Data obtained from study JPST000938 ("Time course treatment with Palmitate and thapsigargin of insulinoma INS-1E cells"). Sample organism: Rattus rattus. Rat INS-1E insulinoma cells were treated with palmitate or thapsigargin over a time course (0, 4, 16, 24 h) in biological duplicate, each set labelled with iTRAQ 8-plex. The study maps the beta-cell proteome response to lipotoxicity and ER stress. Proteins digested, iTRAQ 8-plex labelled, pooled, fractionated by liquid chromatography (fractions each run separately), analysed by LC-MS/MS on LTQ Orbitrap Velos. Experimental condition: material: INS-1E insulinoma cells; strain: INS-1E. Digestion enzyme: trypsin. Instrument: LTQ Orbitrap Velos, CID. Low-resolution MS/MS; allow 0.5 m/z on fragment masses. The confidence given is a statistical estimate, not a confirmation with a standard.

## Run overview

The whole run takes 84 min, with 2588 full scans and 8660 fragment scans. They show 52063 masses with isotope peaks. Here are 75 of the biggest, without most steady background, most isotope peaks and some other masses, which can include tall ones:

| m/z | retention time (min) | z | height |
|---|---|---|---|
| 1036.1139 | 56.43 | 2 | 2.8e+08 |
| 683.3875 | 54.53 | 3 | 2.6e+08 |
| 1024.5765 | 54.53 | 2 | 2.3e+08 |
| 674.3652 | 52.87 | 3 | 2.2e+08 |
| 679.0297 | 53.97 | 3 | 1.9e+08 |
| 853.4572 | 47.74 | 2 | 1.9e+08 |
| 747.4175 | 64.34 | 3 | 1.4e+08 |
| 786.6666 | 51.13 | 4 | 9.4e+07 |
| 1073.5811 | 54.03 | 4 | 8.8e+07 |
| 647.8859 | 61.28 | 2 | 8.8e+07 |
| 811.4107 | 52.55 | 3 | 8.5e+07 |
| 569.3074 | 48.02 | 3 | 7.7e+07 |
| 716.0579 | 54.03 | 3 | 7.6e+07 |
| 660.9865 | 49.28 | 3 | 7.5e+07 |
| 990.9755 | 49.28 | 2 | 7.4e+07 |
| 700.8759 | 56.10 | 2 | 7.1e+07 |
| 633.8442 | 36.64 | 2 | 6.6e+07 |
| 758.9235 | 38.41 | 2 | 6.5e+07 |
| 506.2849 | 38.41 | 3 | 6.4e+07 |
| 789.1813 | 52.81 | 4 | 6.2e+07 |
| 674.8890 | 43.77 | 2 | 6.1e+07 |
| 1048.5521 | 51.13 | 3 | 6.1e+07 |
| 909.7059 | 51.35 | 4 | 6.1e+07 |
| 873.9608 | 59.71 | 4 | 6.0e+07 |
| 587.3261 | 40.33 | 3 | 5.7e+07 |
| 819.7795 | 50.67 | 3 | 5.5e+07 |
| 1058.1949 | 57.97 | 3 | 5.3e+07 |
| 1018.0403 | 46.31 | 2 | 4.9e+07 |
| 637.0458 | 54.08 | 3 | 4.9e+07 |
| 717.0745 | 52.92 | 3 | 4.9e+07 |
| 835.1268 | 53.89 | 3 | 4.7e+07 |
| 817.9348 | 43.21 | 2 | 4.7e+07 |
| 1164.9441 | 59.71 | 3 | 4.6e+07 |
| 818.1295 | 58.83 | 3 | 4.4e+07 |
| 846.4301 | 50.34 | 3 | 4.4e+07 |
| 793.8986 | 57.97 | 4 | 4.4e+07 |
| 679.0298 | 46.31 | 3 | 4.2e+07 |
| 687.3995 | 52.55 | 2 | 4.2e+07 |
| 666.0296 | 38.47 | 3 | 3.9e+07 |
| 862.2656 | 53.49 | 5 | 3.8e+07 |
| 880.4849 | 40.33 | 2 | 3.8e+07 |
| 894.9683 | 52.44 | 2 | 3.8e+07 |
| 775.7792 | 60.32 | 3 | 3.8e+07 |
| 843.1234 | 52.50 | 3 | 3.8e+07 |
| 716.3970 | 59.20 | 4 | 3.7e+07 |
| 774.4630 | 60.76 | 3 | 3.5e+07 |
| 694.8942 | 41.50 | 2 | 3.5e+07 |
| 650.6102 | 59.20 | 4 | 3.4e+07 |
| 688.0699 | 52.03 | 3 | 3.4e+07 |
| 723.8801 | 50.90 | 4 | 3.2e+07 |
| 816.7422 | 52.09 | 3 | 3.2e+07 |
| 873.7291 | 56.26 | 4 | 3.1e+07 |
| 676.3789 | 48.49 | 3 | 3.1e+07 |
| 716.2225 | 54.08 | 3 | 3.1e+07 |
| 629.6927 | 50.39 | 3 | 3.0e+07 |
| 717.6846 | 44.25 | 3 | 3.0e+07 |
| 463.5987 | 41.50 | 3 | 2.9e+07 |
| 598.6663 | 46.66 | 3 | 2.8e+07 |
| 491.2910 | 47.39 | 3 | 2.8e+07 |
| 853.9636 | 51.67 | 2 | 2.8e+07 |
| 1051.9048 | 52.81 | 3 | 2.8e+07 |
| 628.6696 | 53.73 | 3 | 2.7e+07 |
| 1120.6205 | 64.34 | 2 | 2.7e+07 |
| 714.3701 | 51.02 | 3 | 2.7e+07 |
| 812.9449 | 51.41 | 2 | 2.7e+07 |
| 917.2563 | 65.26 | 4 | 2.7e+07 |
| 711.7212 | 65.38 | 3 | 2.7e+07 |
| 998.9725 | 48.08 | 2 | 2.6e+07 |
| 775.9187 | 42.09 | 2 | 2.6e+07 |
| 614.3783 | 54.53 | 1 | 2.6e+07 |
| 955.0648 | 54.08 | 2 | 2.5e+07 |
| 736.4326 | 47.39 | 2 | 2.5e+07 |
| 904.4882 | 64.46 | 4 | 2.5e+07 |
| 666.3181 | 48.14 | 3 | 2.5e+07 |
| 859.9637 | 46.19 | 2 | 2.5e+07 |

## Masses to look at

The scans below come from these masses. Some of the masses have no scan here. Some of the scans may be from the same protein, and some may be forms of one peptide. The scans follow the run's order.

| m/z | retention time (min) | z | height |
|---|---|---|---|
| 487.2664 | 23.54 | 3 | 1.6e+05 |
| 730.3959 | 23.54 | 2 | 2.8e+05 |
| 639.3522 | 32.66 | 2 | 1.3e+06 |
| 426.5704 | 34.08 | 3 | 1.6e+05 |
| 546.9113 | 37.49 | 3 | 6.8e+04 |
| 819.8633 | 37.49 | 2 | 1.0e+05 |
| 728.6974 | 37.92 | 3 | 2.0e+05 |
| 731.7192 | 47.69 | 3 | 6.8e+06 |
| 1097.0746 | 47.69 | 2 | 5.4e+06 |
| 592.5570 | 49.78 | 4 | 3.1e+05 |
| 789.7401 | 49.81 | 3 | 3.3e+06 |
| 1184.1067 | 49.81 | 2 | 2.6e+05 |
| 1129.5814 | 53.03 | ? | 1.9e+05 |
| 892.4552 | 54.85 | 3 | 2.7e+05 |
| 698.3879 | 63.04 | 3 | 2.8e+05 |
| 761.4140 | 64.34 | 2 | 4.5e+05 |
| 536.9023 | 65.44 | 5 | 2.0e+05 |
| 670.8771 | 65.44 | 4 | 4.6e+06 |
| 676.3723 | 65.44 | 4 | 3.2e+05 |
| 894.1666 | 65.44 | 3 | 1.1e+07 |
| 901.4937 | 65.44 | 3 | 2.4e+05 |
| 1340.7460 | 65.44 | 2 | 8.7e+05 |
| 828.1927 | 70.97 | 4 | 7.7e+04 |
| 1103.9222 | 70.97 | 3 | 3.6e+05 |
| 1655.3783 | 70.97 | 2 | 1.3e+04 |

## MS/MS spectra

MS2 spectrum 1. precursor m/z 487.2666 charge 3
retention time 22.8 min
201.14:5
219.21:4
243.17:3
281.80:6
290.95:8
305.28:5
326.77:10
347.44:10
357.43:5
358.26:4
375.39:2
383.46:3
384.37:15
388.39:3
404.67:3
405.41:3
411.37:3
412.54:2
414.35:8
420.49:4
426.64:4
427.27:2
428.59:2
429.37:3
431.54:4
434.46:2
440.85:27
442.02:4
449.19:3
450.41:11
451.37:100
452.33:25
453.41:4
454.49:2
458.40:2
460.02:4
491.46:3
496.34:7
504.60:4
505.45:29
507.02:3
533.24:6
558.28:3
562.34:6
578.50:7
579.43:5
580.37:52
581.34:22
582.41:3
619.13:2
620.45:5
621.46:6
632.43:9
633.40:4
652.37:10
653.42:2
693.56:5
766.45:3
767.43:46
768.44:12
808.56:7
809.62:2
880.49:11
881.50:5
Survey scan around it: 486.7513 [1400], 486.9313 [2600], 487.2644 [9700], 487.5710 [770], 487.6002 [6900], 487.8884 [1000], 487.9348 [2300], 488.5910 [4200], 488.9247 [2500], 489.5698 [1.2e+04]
Fragment matches:
ion	m/z
b3++	326.77
y3++	347.44
b4++	384.37
y1+	451.37
b6++	505.45
y2+	580.37
b3+	652.37
b3+ isotope	653.42
y3+	693.56
b4+	767.43
b4+ isotope	768.44
y4+	808.56
y4+ isotope	809.62
b5+	880.49
b5+ isotope	881.50
Candidate peptides:
  [iTRAQ8plex]-M[Oxidation]EADLEK[iTRAQ8plex], secure

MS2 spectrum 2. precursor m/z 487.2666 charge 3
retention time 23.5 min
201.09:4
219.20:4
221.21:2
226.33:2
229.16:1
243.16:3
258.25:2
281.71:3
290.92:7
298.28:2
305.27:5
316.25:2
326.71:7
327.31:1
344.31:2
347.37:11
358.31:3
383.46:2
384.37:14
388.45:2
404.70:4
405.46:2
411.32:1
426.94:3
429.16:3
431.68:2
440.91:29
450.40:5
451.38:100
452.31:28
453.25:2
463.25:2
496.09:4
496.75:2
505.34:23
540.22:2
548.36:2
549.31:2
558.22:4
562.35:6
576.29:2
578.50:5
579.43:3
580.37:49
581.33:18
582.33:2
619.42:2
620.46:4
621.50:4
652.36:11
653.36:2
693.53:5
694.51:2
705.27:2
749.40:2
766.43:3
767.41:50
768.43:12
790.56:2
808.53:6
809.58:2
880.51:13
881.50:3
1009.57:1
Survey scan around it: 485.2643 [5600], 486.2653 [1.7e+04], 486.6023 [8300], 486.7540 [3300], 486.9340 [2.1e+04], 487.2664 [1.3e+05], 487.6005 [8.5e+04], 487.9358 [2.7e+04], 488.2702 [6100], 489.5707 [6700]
Same precursor as scan 1. The peaks in common include that scan's b4+, b4++, b5+, y1+, y2+, y3+, y3++ and y4+.
Fragment matches:
ion	m/z
y1++	226.33
y3++	347.37
b4++	384.37
y4++	404.70
y1+	451.38
y2-H2O+	562.35
y2+	580.37
b3+	652.36
b3+ isotope	653.36
y3+	693.53
y3+ isotope	694.51
b4+	767.41
b4+ isotope	768.43
y4+	808.53
y4+ isotope	809.58
b5+	880.51
b5+ isotope	881.50
b6+	1009.57
Candidate peptides:
  [iTRAQ8plex]-M[Oxidation]EADLEK[iTRAQ8plex], secure

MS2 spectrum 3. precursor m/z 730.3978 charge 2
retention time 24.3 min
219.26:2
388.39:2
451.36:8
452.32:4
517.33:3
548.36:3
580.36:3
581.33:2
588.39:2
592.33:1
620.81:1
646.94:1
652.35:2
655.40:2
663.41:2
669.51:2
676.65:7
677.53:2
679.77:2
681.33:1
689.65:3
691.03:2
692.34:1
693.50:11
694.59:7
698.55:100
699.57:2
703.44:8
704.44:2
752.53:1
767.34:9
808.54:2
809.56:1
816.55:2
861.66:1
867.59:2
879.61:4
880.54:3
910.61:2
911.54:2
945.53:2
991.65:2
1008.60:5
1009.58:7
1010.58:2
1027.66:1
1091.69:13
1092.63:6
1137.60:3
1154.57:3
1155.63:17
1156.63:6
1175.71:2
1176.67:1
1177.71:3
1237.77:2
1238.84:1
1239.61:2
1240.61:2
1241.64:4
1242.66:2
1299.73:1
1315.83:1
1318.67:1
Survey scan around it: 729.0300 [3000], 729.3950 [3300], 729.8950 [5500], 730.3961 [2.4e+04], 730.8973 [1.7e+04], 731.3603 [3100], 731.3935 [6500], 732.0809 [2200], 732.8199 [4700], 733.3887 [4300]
The same neutral mass as scan 1, in a different charge state, but 2 min later. The peaks in common include that scan's b3+, b4+, b5+, y1+, y2+, y3+ and y4+.
Fragment matches:
ion	m/z
y1+	451.36
b1+	452.32
y2+	580.36
b2+	581.33
b3+	652.35
y3+	693.50
y3+ isotope	694.59
b4+	767.34
y4+	808.54
y4+ isotope	809.56
y5+	879.61
b5+	880.54
y6+	1008.60
b6+	1009.58
b6+ isotope	1010.58
Candidate peptides:
  [iTRAQ8plex]-M[Oxidation]EADLEK[iTRAQ8plex], secure

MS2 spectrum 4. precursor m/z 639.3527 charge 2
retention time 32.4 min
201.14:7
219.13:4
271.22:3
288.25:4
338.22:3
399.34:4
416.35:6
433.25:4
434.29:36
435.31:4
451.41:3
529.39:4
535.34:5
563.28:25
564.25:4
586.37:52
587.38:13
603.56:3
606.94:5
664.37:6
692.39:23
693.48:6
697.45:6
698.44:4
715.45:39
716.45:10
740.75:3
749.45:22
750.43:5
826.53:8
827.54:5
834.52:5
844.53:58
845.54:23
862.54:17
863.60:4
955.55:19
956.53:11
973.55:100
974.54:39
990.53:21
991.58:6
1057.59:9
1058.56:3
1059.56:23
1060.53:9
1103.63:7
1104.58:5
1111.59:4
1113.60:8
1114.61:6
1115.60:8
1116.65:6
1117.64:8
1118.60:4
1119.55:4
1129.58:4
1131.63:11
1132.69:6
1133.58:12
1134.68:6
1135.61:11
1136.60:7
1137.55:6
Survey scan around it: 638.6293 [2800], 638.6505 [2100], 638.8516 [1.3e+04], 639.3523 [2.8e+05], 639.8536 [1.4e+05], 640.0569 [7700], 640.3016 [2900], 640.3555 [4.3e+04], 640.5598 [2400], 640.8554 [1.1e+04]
Fragment matches:
ion	m/z
y2-NH3+	271.22
y2+	288.25
y3-NH3+	399.34
y3+	416.35
b1+	434.29
b1+ isotope	435.31
y4+	529.39
a2+	535.34
b2+	563.28
b2+ isotope	564.25
y5+	586.37
y5+ isotope	587.38
a3+	664.37
b3+	692.39
b3+ isotope	693.48
y6-H2O+	697.45
y6+	715.45
y6+ isotope	716.45
b4+	749.45
b4+ isotope	750.43
y7-H2O+	826.53
a5+	834.52
y7+	844.53
y7+ isotope	845.54
b5+	862.54
b5+ isotope	863.60
b6-NH3+	973.55
b6-NH3+ isotope	974.54
b6+	990.53
b6+ isotope	991.58
b7+	1103.63
b7+ isotope	1104.58
Candidate peptides:
  [iTRAQ8plex]-EEEGIQLR, favoured
  [iTRAQ8plex]-EEEGLQLR, outside chance
The I/L forms fit the peaks equally well.

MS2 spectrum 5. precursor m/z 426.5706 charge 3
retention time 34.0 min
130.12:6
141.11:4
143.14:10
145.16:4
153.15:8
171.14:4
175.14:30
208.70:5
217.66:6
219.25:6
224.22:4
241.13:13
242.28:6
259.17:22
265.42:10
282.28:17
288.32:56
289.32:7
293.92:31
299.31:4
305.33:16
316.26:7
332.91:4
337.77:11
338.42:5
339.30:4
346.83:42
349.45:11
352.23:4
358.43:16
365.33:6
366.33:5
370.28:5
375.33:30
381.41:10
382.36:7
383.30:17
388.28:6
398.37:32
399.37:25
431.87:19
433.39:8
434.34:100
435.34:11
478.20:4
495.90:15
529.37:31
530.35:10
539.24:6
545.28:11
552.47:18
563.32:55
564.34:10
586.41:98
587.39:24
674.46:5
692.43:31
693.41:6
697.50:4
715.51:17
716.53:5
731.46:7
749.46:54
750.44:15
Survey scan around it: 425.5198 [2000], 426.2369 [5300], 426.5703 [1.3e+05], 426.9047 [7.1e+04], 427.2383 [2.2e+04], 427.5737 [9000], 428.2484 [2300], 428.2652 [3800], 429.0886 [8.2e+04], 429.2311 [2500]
Fragment matches:
ion	m/z
y1+	175.14
y3++	208.70
y4++	265.42
y2+	288.32
y5++	293.92
b3++	346.83
y6-H2O++	349.45
y6++	358.43
b4++	375.33
y3-H2O+	398.37
b5++	431.87
b1+	434.34
b1+ isotope	435.34
b6++	495.90
y4+	529.37
y4+ isotope	530.35
b2-H2O+	545.28
b7++	552.47
b2+	563.32
b2+ isotope	564.34
y5+	586.41
y5+ isotope	587.39
b3-H2O+	674.46
b3+	692.43
b3+ isotope	693.41
y6-H2O+	697.50
y6+	715.51
y6+ isotope	716.53
b4-H2O+	731.46
b4+	749.46
b4+ isotope	750.44
Candidate peptides:
  [iTRAQ8plex]-EEEGIQLR, favoured
  [iTRAQ8plex]-EEEGLQLR, outside chance
The I/L forms fit the peaks equally well.

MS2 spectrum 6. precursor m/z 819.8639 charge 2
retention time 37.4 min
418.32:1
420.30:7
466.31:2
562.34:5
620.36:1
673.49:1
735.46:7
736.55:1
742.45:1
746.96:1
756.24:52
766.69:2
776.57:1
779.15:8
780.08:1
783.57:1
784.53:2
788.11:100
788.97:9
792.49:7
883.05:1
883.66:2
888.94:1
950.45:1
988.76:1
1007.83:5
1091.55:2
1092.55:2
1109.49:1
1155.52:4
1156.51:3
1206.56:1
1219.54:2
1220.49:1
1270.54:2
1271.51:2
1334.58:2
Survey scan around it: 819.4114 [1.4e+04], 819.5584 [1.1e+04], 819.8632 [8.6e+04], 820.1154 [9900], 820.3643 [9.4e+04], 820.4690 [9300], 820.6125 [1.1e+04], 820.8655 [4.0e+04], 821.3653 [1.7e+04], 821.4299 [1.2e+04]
Fragment matches:
ion	m/z
b1+	420.30
y4+	466.31
b2-H2O+	562.34
b7-H2O+	1155.52
b7-H2O+ isotope	1156.51
y10+	1219.54
y10+ isotope	1220.49
Candidate peptides:
  [iTRAQ8plex]-DC[Carbamidomethyl]M[Oxidation]LGM[Oxidation]EFSGR, probable

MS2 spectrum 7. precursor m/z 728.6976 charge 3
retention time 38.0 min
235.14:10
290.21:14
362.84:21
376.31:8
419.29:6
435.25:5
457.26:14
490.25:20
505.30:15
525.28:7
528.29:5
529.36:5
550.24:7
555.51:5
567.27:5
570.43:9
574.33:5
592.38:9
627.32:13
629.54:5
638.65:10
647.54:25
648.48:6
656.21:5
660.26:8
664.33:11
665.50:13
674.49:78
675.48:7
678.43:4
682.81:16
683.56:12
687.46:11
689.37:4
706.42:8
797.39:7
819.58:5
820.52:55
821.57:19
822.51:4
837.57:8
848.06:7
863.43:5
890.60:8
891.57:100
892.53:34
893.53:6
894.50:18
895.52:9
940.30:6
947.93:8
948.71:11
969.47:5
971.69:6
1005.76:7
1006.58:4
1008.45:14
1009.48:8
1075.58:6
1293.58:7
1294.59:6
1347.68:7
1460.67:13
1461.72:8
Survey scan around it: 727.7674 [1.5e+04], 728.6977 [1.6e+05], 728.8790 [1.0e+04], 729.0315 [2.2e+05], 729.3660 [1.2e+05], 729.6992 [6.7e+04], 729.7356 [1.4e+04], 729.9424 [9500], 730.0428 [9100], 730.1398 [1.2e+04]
Fragment matches:
ion	m/z
y2+	290.21
y6++	362.84
b1+	376.31
y4+	490.25
b2+	505.30
y10++	555.51
b3-H2O+	574.33
b3+	592.38
y5+	627.32
y12++	647.54
b11-H2O++	665.50
b11++	674.49
y13++	682.81
b4-H2O+	687.46
y6-H2O+	706.42
b5+	820.52
b5+ isotope	821.57
y7+	837.57
b14++	848.06
b6+	891.57
b6+ isotope	892.53
y8+	894.50
y8+ isotope	895.52
b16++	947.93
b17++	1005.76
y9+	1008.45
y9+ isotope	1009.48
b8+	1075.58
y12+	1293.58
y12+ isotope	1294.59
b11+	1347.68
b12+	1460.67
b12+ isotope	1461.72
Candidate peptides:
  [iTRAQ8plex]-AESLDAPSTNGLPHAEDR, secure

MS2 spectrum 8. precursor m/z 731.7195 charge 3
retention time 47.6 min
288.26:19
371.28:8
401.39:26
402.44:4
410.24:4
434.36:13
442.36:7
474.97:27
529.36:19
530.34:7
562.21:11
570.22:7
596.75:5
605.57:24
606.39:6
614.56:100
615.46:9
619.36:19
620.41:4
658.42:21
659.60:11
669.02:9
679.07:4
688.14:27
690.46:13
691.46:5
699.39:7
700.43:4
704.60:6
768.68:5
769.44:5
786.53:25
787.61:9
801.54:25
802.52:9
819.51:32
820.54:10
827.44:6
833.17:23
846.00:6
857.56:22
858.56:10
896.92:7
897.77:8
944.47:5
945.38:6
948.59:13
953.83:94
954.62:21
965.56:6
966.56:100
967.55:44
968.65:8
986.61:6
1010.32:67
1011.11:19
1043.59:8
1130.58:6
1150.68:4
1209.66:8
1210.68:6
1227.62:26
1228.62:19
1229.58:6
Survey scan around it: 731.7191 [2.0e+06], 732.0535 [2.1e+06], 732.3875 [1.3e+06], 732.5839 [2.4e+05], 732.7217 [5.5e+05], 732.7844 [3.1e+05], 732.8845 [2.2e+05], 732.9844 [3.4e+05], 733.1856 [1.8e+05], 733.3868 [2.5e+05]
Fragment matches:
ion	m/z
y2+	288.26
y3+	401.39
y3+ isotope	402.44
b1+	434.36
y4+	529.36
y4+ isotope	530.34
y11-H2O++	605.57
y11++	614.56
b3+	619.36
b3+ isotope	620.41
y5+	658.42
y5+ isotope	659.60
b10++	669.02
y12-H2O++	679.07
y12++	688.14
a4+	690.46
b11++	704.60
y6+	786.53
y6+ isotope	787.61
b5-H2O+	801.54
b5+	819.51
b5+ isotope	820.54
b13++	833.17
y7+	857.56
y7+ isotope	858.56
b14++	896.92
b6-H2O+	948.59
b15++	953.83
b6+	966.56
b6+ isotope	967.55
y8+	986.61
b16++	1010.32
y9+	1043.59
y10+	1130.58
b8+	1150.68
y11-H2O+	1209.66
y11+	1227.62
y11+ isotope	1228.62
Candidate peptides:
  [iTRAQ8plex]-EQGVTFPSGEAQEQLIR, secure

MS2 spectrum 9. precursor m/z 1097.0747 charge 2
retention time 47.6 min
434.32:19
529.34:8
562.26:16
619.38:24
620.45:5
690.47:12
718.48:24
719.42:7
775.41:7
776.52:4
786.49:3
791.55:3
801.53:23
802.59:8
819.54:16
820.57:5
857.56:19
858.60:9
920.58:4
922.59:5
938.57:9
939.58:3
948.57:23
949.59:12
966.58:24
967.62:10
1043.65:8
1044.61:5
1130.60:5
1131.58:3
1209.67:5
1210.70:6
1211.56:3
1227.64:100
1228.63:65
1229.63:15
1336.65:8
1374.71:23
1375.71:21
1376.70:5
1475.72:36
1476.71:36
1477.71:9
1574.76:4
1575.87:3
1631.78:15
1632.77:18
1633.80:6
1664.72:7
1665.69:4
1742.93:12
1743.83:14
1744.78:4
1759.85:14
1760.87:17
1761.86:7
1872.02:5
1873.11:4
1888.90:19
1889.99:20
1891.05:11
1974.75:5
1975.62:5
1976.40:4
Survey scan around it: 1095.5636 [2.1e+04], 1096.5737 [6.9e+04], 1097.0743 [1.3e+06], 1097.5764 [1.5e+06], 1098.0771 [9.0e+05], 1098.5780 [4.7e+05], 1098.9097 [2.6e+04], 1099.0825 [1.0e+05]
Same neutral mass as scan 8, at another charge and at about the same time. Recurring here: that scan's b5+, b6+, y4+, y6+, y7+, y9+, y10+ and y11+.
Fragment matches:
ion	m/z
b1+	434.32
y4+	529.34
b2+	562.26
b3+	619.38
b3+ isotope	620.45
a4+	690.47
b4+	718.48
b4+ isotope	719.42
y6+	786.49
a5+	791.55
b5-H2O+	801.53
b5+	819.54
b5+ isotope	820.57
y7+	857.56
y7+ isotope	858.60
a6+	938.57
b6-H2O+	948.57
b6+	966.58
b6+ isotope	967.62
y9+	1043.65
y9+ isotope	1044.61
y10+	1130.60
y10+ isotope	1131.58
y11-H2O+	1209.67
y11-NH3+	1210.70
y11-NH3+ isotope	1211.56
y11+	1227.64
y11+ isotope	1228.63
b10+	1336.65
y12+	1374.71
y12+ isotope	1375.71
y13+	1475.72
y13+ isotope	1476.71
y14+	1574.76
y14+ isotope	1575.87
y15+	1631.78
y15+ isotope	1632.77
b13+	1664.72
b13+ isotope	1665.69
y16-NH3+	1742.93
y16-NH3+ isotope	1743.83
y16+	1759.85
y16+ isotope	1760.87
b15-NH3+	1888.90
b15-NH3+ isotope	1889.99
Candidate peptides:
  [iTRAQ8plex]-EQGVTFPSGEAQEQLIR, secure

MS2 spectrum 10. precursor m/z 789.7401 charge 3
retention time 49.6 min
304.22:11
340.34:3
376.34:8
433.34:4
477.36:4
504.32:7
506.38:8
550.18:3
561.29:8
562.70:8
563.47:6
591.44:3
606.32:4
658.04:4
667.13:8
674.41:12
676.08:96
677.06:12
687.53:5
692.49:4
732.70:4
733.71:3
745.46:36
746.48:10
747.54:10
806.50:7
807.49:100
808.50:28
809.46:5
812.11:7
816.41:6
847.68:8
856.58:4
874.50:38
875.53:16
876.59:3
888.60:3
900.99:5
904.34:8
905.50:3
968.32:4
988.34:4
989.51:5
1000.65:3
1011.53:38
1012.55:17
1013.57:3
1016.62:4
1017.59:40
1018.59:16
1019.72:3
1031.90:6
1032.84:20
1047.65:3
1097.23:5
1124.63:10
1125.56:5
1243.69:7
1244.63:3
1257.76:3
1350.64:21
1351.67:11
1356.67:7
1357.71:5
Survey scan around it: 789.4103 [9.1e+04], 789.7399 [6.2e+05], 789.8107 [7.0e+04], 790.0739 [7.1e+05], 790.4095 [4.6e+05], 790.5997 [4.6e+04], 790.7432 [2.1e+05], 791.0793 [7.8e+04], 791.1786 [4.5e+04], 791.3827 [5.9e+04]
Fragment matches:
ion	m/z
y2+	304.22
b1+	376.34
y3+	433.34
b2+	504.32
y8++	506.38
y4+	561.29
b3+	591.44
y5+	674.41
y11++	676.08
b4+	692.49
y6+	745.46
y6+ isotope	746.48
b5+	807.49
b5+ isotope	808.50
b12++	812.11
b13++	847.68
y7+	874.50
y7+ isotope	875.53
b7-NH3+	1000.65
y8+	1011.53
y8+ isotope	1012.55
b7+	1017.59
b7+ isotope	1018.59
b16++	1032.84
b17++	1097.23
y9+	1124.63
y9+ isotope	1125.56
b9+	1243.69
b9+ isotope	1244.63
y11+	1350.64
y11+ isotope	1351.67
b10+	1356.67
b10+ isotope	1357.71
Candidate peptides:
  [iTRAQ8plex]-AQSTDPLPELHEALQEER, secure

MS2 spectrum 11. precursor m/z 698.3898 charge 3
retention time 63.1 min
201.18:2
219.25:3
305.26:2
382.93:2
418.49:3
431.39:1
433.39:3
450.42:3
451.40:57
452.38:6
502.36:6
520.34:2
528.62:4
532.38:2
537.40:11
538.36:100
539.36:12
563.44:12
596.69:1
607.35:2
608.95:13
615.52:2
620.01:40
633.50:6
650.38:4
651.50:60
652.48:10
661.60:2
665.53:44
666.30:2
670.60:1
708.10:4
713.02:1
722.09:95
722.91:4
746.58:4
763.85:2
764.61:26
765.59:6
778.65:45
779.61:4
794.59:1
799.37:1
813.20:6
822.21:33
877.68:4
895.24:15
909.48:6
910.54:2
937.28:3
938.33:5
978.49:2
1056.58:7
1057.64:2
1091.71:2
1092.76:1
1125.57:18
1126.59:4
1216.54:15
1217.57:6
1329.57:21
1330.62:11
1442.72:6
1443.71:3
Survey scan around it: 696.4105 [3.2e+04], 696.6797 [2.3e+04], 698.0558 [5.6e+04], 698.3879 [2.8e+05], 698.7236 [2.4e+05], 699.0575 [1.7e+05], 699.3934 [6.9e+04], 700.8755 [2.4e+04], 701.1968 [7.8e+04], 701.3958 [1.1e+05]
Fragment matches:
ion	m/z
y4++	382.93
y1-H2O+	433.39
y1+	451.40
y1+ isotope	452.38
b2+	532.38
y2+	538.36
y2+ isotope	539.36
b7++	608.95
y3-H2O+	633.50
y8++	650.38
y3+	651.50
y3+ isotope	652.48
b8++	665.53
y9++	708.10
b9++	722.09
y4-H2O+	746.58
y4+	764.61
y4+ isotope	765.59
b10++	778.65
b11++	822.21
y5+	877.68
b5+	909.48
b5+ isotope	910.54
b6+	1056.58
b6+ isotope	1057.64
b7+	1216.54
b7+ isotope	1217.57
b8+	1329.57
b8+ isotope	1330.62
b9+	1442.72
b9+ isotope	1443.71
Candidate peptides:
  [iTRAQ8plex]-LNFDDFC[Carbamidomethyl]IILSK[iTRAQ8plex], secure

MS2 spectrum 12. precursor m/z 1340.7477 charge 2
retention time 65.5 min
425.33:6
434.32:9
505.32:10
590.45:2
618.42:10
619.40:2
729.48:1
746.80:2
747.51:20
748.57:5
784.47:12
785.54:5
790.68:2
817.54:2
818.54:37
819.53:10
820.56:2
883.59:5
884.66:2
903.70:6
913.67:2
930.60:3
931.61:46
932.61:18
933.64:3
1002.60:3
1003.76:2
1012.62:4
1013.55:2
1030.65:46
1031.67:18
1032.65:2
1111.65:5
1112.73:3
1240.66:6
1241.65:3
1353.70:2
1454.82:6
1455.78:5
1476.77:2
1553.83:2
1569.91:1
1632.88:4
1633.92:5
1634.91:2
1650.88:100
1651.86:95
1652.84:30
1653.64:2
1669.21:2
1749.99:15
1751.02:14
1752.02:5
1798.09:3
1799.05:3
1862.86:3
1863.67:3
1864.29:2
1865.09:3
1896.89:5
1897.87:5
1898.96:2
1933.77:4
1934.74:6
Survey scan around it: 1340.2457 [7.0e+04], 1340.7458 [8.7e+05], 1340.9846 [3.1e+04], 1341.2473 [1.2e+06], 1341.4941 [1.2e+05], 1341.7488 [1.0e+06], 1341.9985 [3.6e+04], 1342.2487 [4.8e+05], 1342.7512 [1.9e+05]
Fragment matches:
ion	m/z
y3+	425.33
b1+	434.32
b2+	505.32
a3+	590.45
b3+	618.42
b3+ isotope	619.40
b4-H2O+	729.48
b4+	747.51
b4+ isotope	748.57
y6+	784.47
y6+ isotope	785.54
b5+	818.54
b5+ isotope	819.53
y7+	883.59
y7+ isotope	884.66
a6+	903.70
b6-H2O+	913.67
b6+	931.61
b6+ isotope	932.61
a7+	1002.60
b7+	1030.65
b7+ isotope	1031.67
y9+	1111.65
y9+ isotope	1112.73
y10+	1240.66
y10+ isotope	1241.65
y12+	1454.82
y12+ isotope	1455.78
b12+	1569.91
y14-H2O+	1632.88
y14-NH3+	1633.92
y14-NH3+ isotope	1634.91
y14+	1650.88
y14+ isotope	1651.86
y15+	1749.99
y15+ isotope	1751.02
b14+	1798.09
b14+ isotope	1799.05
Candidate peptides:
  [iTRAQ8plex]-EALEALVPVTIEVEVPFDLHR, secure

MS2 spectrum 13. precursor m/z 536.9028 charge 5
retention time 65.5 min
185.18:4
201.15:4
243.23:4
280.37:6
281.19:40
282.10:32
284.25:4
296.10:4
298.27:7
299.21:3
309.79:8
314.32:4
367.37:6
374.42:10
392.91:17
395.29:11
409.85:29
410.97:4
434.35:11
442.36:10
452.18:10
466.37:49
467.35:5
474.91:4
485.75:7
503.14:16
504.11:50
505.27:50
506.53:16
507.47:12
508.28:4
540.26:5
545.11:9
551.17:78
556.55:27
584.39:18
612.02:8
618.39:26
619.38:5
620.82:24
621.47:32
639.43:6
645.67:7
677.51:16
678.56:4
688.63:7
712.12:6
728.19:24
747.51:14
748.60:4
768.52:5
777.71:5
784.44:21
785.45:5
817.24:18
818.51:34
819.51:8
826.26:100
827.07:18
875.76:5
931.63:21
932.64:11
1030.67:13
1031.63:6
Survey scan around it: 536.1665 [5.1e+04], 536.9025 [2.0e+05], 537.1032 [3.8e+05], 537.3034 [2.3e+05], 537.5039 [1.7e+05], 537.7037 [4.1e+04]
Same neutral mass as scan 12, in a different charge state and at about the same time. Recurring here: that scan's b1+, b3+, b4+, b5+, b6+, b7+ and y6+.
Fragment matches:
ion	m/z
b4++	374.42
y6++	392.91
b5++	409.85
b1+	434.35
y7++	442.36
y11+++	452.18
b6++	466.37
y4+	540.26
y14+++	551.17
y9++	556.55
y15+++	584.39
b3+	618.39
b3+ isotope	619.38
y10++	620.82
y11++	677.51
b11-H2O++	712.12
y12++	728.19
b4+	747.51
b4+ isotope	748.60
y13-H2O++	768.52
y13++	777.71
y6+	784.44
b5+	818.51
b5+ isotope	819.51
y14++ or b13-H2O++	826.26
y15++	875.76
b6+	931.63
b6+ isotope	932.64
b7+	1030.67
b7+ isotope	1031.63
Candidate peptides:
  [iTRAQ8plex]-EALEALVPVTIEVEVPFDLHR, secure

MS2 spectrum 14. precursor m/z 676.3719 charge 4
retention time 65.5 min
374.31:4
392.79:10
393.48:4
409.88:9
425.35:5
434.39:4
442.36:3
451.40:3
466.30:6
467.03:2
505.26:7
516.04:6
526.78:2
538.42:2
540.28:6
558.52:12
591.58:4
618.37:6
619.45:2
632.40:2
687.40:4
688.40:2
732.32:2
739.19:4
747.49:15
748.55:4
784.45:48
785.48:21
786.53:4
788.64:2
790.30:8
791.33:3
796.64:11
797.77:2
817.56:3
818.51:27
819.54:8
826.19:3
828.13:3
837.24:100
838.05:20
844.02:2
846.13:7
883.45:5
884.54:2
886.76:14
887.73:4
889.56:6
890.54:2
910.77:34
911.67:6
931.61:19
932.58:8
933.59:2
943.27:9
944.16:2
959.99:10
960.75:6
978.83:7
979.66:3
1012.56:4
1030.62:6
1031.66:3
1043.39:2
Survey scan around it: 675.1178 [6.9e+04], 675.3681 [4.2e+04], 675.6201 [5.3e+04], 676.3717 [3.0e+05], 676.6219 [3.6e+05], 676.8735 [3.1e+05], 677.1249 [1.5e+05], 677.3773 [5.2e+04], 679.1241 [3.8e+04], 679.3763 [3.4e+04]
Against scan 12, the neutral mass is about 21.98 Da heavier. Shared peaks include that scan's b3+, b4+, b5+, b6+, b7+, y3+, y6+ and y7+.
Fragment matches:
ion	m/z
y6++	392.79
b5++	409.88
y3+	425.35
b1+	434.39
b2+	505.26
y4+	540.28
y14+++	558.52
b3+	618.37
b3+ isotope	619.45
y5+	687.40
y5+ isotope	688.40
b4+	747.49
b4+ isotope	748.55
y6+	784.45
y6+ isotope	785.48
y13++	788.64
b12++	796.64
b5+	818.51
b5+ isotope	819.54
y14++ or b13-H2O++	837.24
y7+	883.45
y7+ isotope	884.54
y15++	886.76
b14++	910.77
b6+	931.61
b6+ isotope	932.58
y16++	943.27
b15++	959.99
y8+	1012.56
b7+	1030.62
b7+ isotope	1031.66
Candidate peptides:
  [iTRAQ8plex]-EALEALVPVTIEVEVPFDLHR, carrying a sodium ion in place of a proton (+21.982 Da) at an undetermined site, probable

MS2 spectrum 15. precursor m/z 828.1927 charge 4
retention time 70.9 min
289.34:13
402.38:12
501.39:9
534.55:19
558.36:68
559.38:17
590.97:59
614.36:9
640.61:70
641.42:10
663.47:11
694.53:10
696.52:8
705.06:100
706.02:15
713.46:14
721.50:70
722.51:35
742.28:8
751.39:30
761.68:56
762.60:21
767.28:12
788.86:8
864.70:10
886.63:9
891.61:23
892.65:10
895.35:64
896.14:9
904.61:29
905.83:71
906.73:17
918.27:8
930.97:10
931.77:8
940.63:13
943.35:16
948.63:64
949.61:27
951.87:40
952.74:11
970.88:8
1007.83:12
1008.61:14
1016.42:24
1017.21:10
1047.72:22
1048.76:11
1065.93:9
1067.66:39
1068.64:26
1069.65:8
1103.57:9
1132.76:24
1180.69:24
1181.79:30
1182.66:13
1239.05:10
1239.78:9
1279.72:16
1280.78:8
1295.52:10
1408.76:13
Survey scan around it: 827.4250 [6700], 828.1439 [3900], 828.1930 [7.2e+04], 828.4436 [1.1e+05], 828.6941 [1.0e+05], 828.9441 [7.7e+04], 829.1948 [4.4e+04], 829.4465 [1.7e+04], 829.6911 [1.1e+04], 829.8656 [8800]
Fragment matches:
ion	m/z
y2+	289.34
y3+	402.38
y4+	501.39
y5+	558.36
y5+ isotope	559.38
b7++	590.97
b8++	640.61
b3+	694.53
b9++	705.06
y6+	721.50
y6+ isotope	722.51
y14-H2O++	742.28
y14++	751.39
b10++	761.68
y8+	891.61
y8+ isotope	892.65
y16++	895.35
b5+	904.61
y9+	948.63
y9+ isotope	949.61
y17++	951.87
y18++	1016.42
y10+	1047.72
y10+ isotope	1048.76
y19++	1065.93
b6+	1067.66
b6+ isotope	1068.64
b7+	1180.69
b17++	1181.79
b19++	1239.05
b8+	1279.72
b8+ isotope	1280.78
b20++	1295.52
b9+	1408.76
Candidate peptides:
  [iTRAQ8plex]-LM[Oxidation]EPIYLVEIQC[Carbamidomethyl]PEQVVGGIYGVLNR, secure

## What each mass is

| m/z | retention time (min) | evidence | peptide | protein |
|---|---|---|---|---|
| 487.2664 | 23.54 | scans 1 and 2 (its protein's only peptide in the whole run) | [iTRAQ8plex]-M[Oxidation]EADLEK[iTRAQ8plex] | Qars1 (rests on one peptide) |
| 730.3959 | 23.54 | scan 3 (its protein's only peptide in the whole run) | [iTRAQ8plex]-M[Oxidation]EADLEK[iTRAQ8plex] | Qars1 (rests on one peptide) |
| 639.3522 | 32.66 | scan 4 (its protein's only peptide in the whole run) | [iTRAQ8plex]-EEEGIQLR (I or L uncertain) | Kpna6 (or a close relative) (rests on one peptide) |
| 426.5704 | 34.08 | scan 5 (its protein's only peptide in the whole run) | [iTRAQ8plex]-EEEGIQLR (I or L uncertain) | Kpna6 (or a close relative) (rests on one peptide) |
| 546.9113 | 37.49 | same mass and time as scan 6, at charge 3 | [iTRAQ8plex]-DC[Carbamidomethyl]M[Oxidation]LGM[Oxidation]EFSGR | Fasn |
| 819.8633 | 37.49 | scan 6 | [iTRAQ8plex]-DC[Carbamidomethyl]M[Oxidation]LGM[Oxidation]EFSGR | Fasn |
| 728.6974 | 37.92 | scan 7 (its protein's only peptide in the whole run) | [iTRAQ8plex]-AESLDAPSTNGLPHAEDR | Nhsl3 (rests on one peptide) |
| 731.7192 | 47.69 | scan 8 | [iTRAQ8plex]-EQGVTFPSGEAQEQLIR | Fasn |
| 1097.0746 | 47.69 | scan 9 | [iTRAQ8plex]-EQGVTFPSGEAQEQLIR | Fasn |
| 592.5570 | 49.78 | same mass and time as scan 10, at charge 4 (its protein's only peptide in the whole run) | [iTRAQ8plex]-AQSTDPLPELHEALQEER | Syne2 (rests on one peptide) |
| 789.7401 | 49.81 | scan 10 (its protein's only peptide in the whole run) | [iTRAQ8plex]-AQSTDPLPELHEALQEER | Syne2 (rests on one peptide) |
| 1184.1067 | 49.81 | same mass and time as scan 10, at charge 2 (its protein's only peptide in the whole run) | [iTRAQ8plex]-AQSTDPLPELHEALQEER | Syne2 (rests on one peptide) |
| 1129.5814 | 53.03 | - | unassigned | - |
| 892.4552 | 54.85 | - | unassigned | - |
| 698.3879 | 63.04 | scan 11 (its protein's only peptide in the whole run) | [iTRAQ8plex]-LNFDDFC[Carbamidomethyl]IILSK[iTRAQ8plex] | Efcab7 (rests on one peptide) |
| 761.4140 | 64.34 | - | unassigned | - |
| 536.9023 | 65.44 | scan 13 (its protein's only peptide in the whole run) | [iTRAQ8plex]-EALEALVPVTIEVEVPFDLHR | Hdlbp (rests on one peptide) |
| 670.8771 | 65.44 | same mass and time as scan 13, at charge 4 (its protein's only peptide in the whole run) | [iTRAQ8plex]-EALEALVPVTIEVEVPFDLHR | Hdlbp (rests on one peptide) |
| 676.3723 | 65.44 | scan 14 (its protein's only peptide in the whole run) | [iTRAQ8plex]-EALEALVPVTIEVEVPFDLHR and a sodium ion in place of a proton (+21.982 Da), position not fixed by the fragments | Hdlbp (rests on one peptide) |
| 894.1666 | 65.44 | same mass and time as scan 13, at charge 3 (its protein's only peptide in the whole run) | [iTRAQ8plex]-EALEALVPVTIEVEVPFDLHR | Hdlbp (rests on one peptide) |
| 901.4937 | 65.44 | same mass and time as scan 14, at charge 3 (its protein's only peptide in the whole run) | [iTRAQ8plex]-EALEALVPVTIEVEVPFDLHR + a sodium ion in place of a proton (+21.982 Da) (site open) | Hdlbp (rests on one peptide) |
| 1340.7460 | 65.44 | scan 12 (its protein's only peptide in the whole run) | [iTRAQ8plex]-EALEALVPVTIEVEVPFDLHR | Hdlbp (rests on one peptide) |
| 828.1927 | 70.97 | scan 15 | [iTRAQ8plex]-LM[Oxidation]EPIYLVEIQC[Carbamidomethyl]PEQVVGGIYGVLNR | Eef2 |
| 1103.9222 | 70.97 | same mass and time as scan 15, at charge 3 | [iTRAQ8plex]-LM[Oxidation]EPIYLVEIQC[Carbamidomethyl]PEQVVGGIYGVLNR | Eef2 |
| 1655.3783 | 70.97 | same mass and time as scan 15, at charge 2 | [iTRAQ8plex]-LM[Oxidation]EPIYLVEIQC[Carbamidomethyl]PEQVVGGIYGVLNR | Eef2 |

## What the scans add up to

- Scans 6, 8 and 9: 2 peptides of Fatty acid synthase (Fasn, P12785, Rattus norvegicus). These scans cover residues 258-274 and 1590-1600 of its 2505 residues.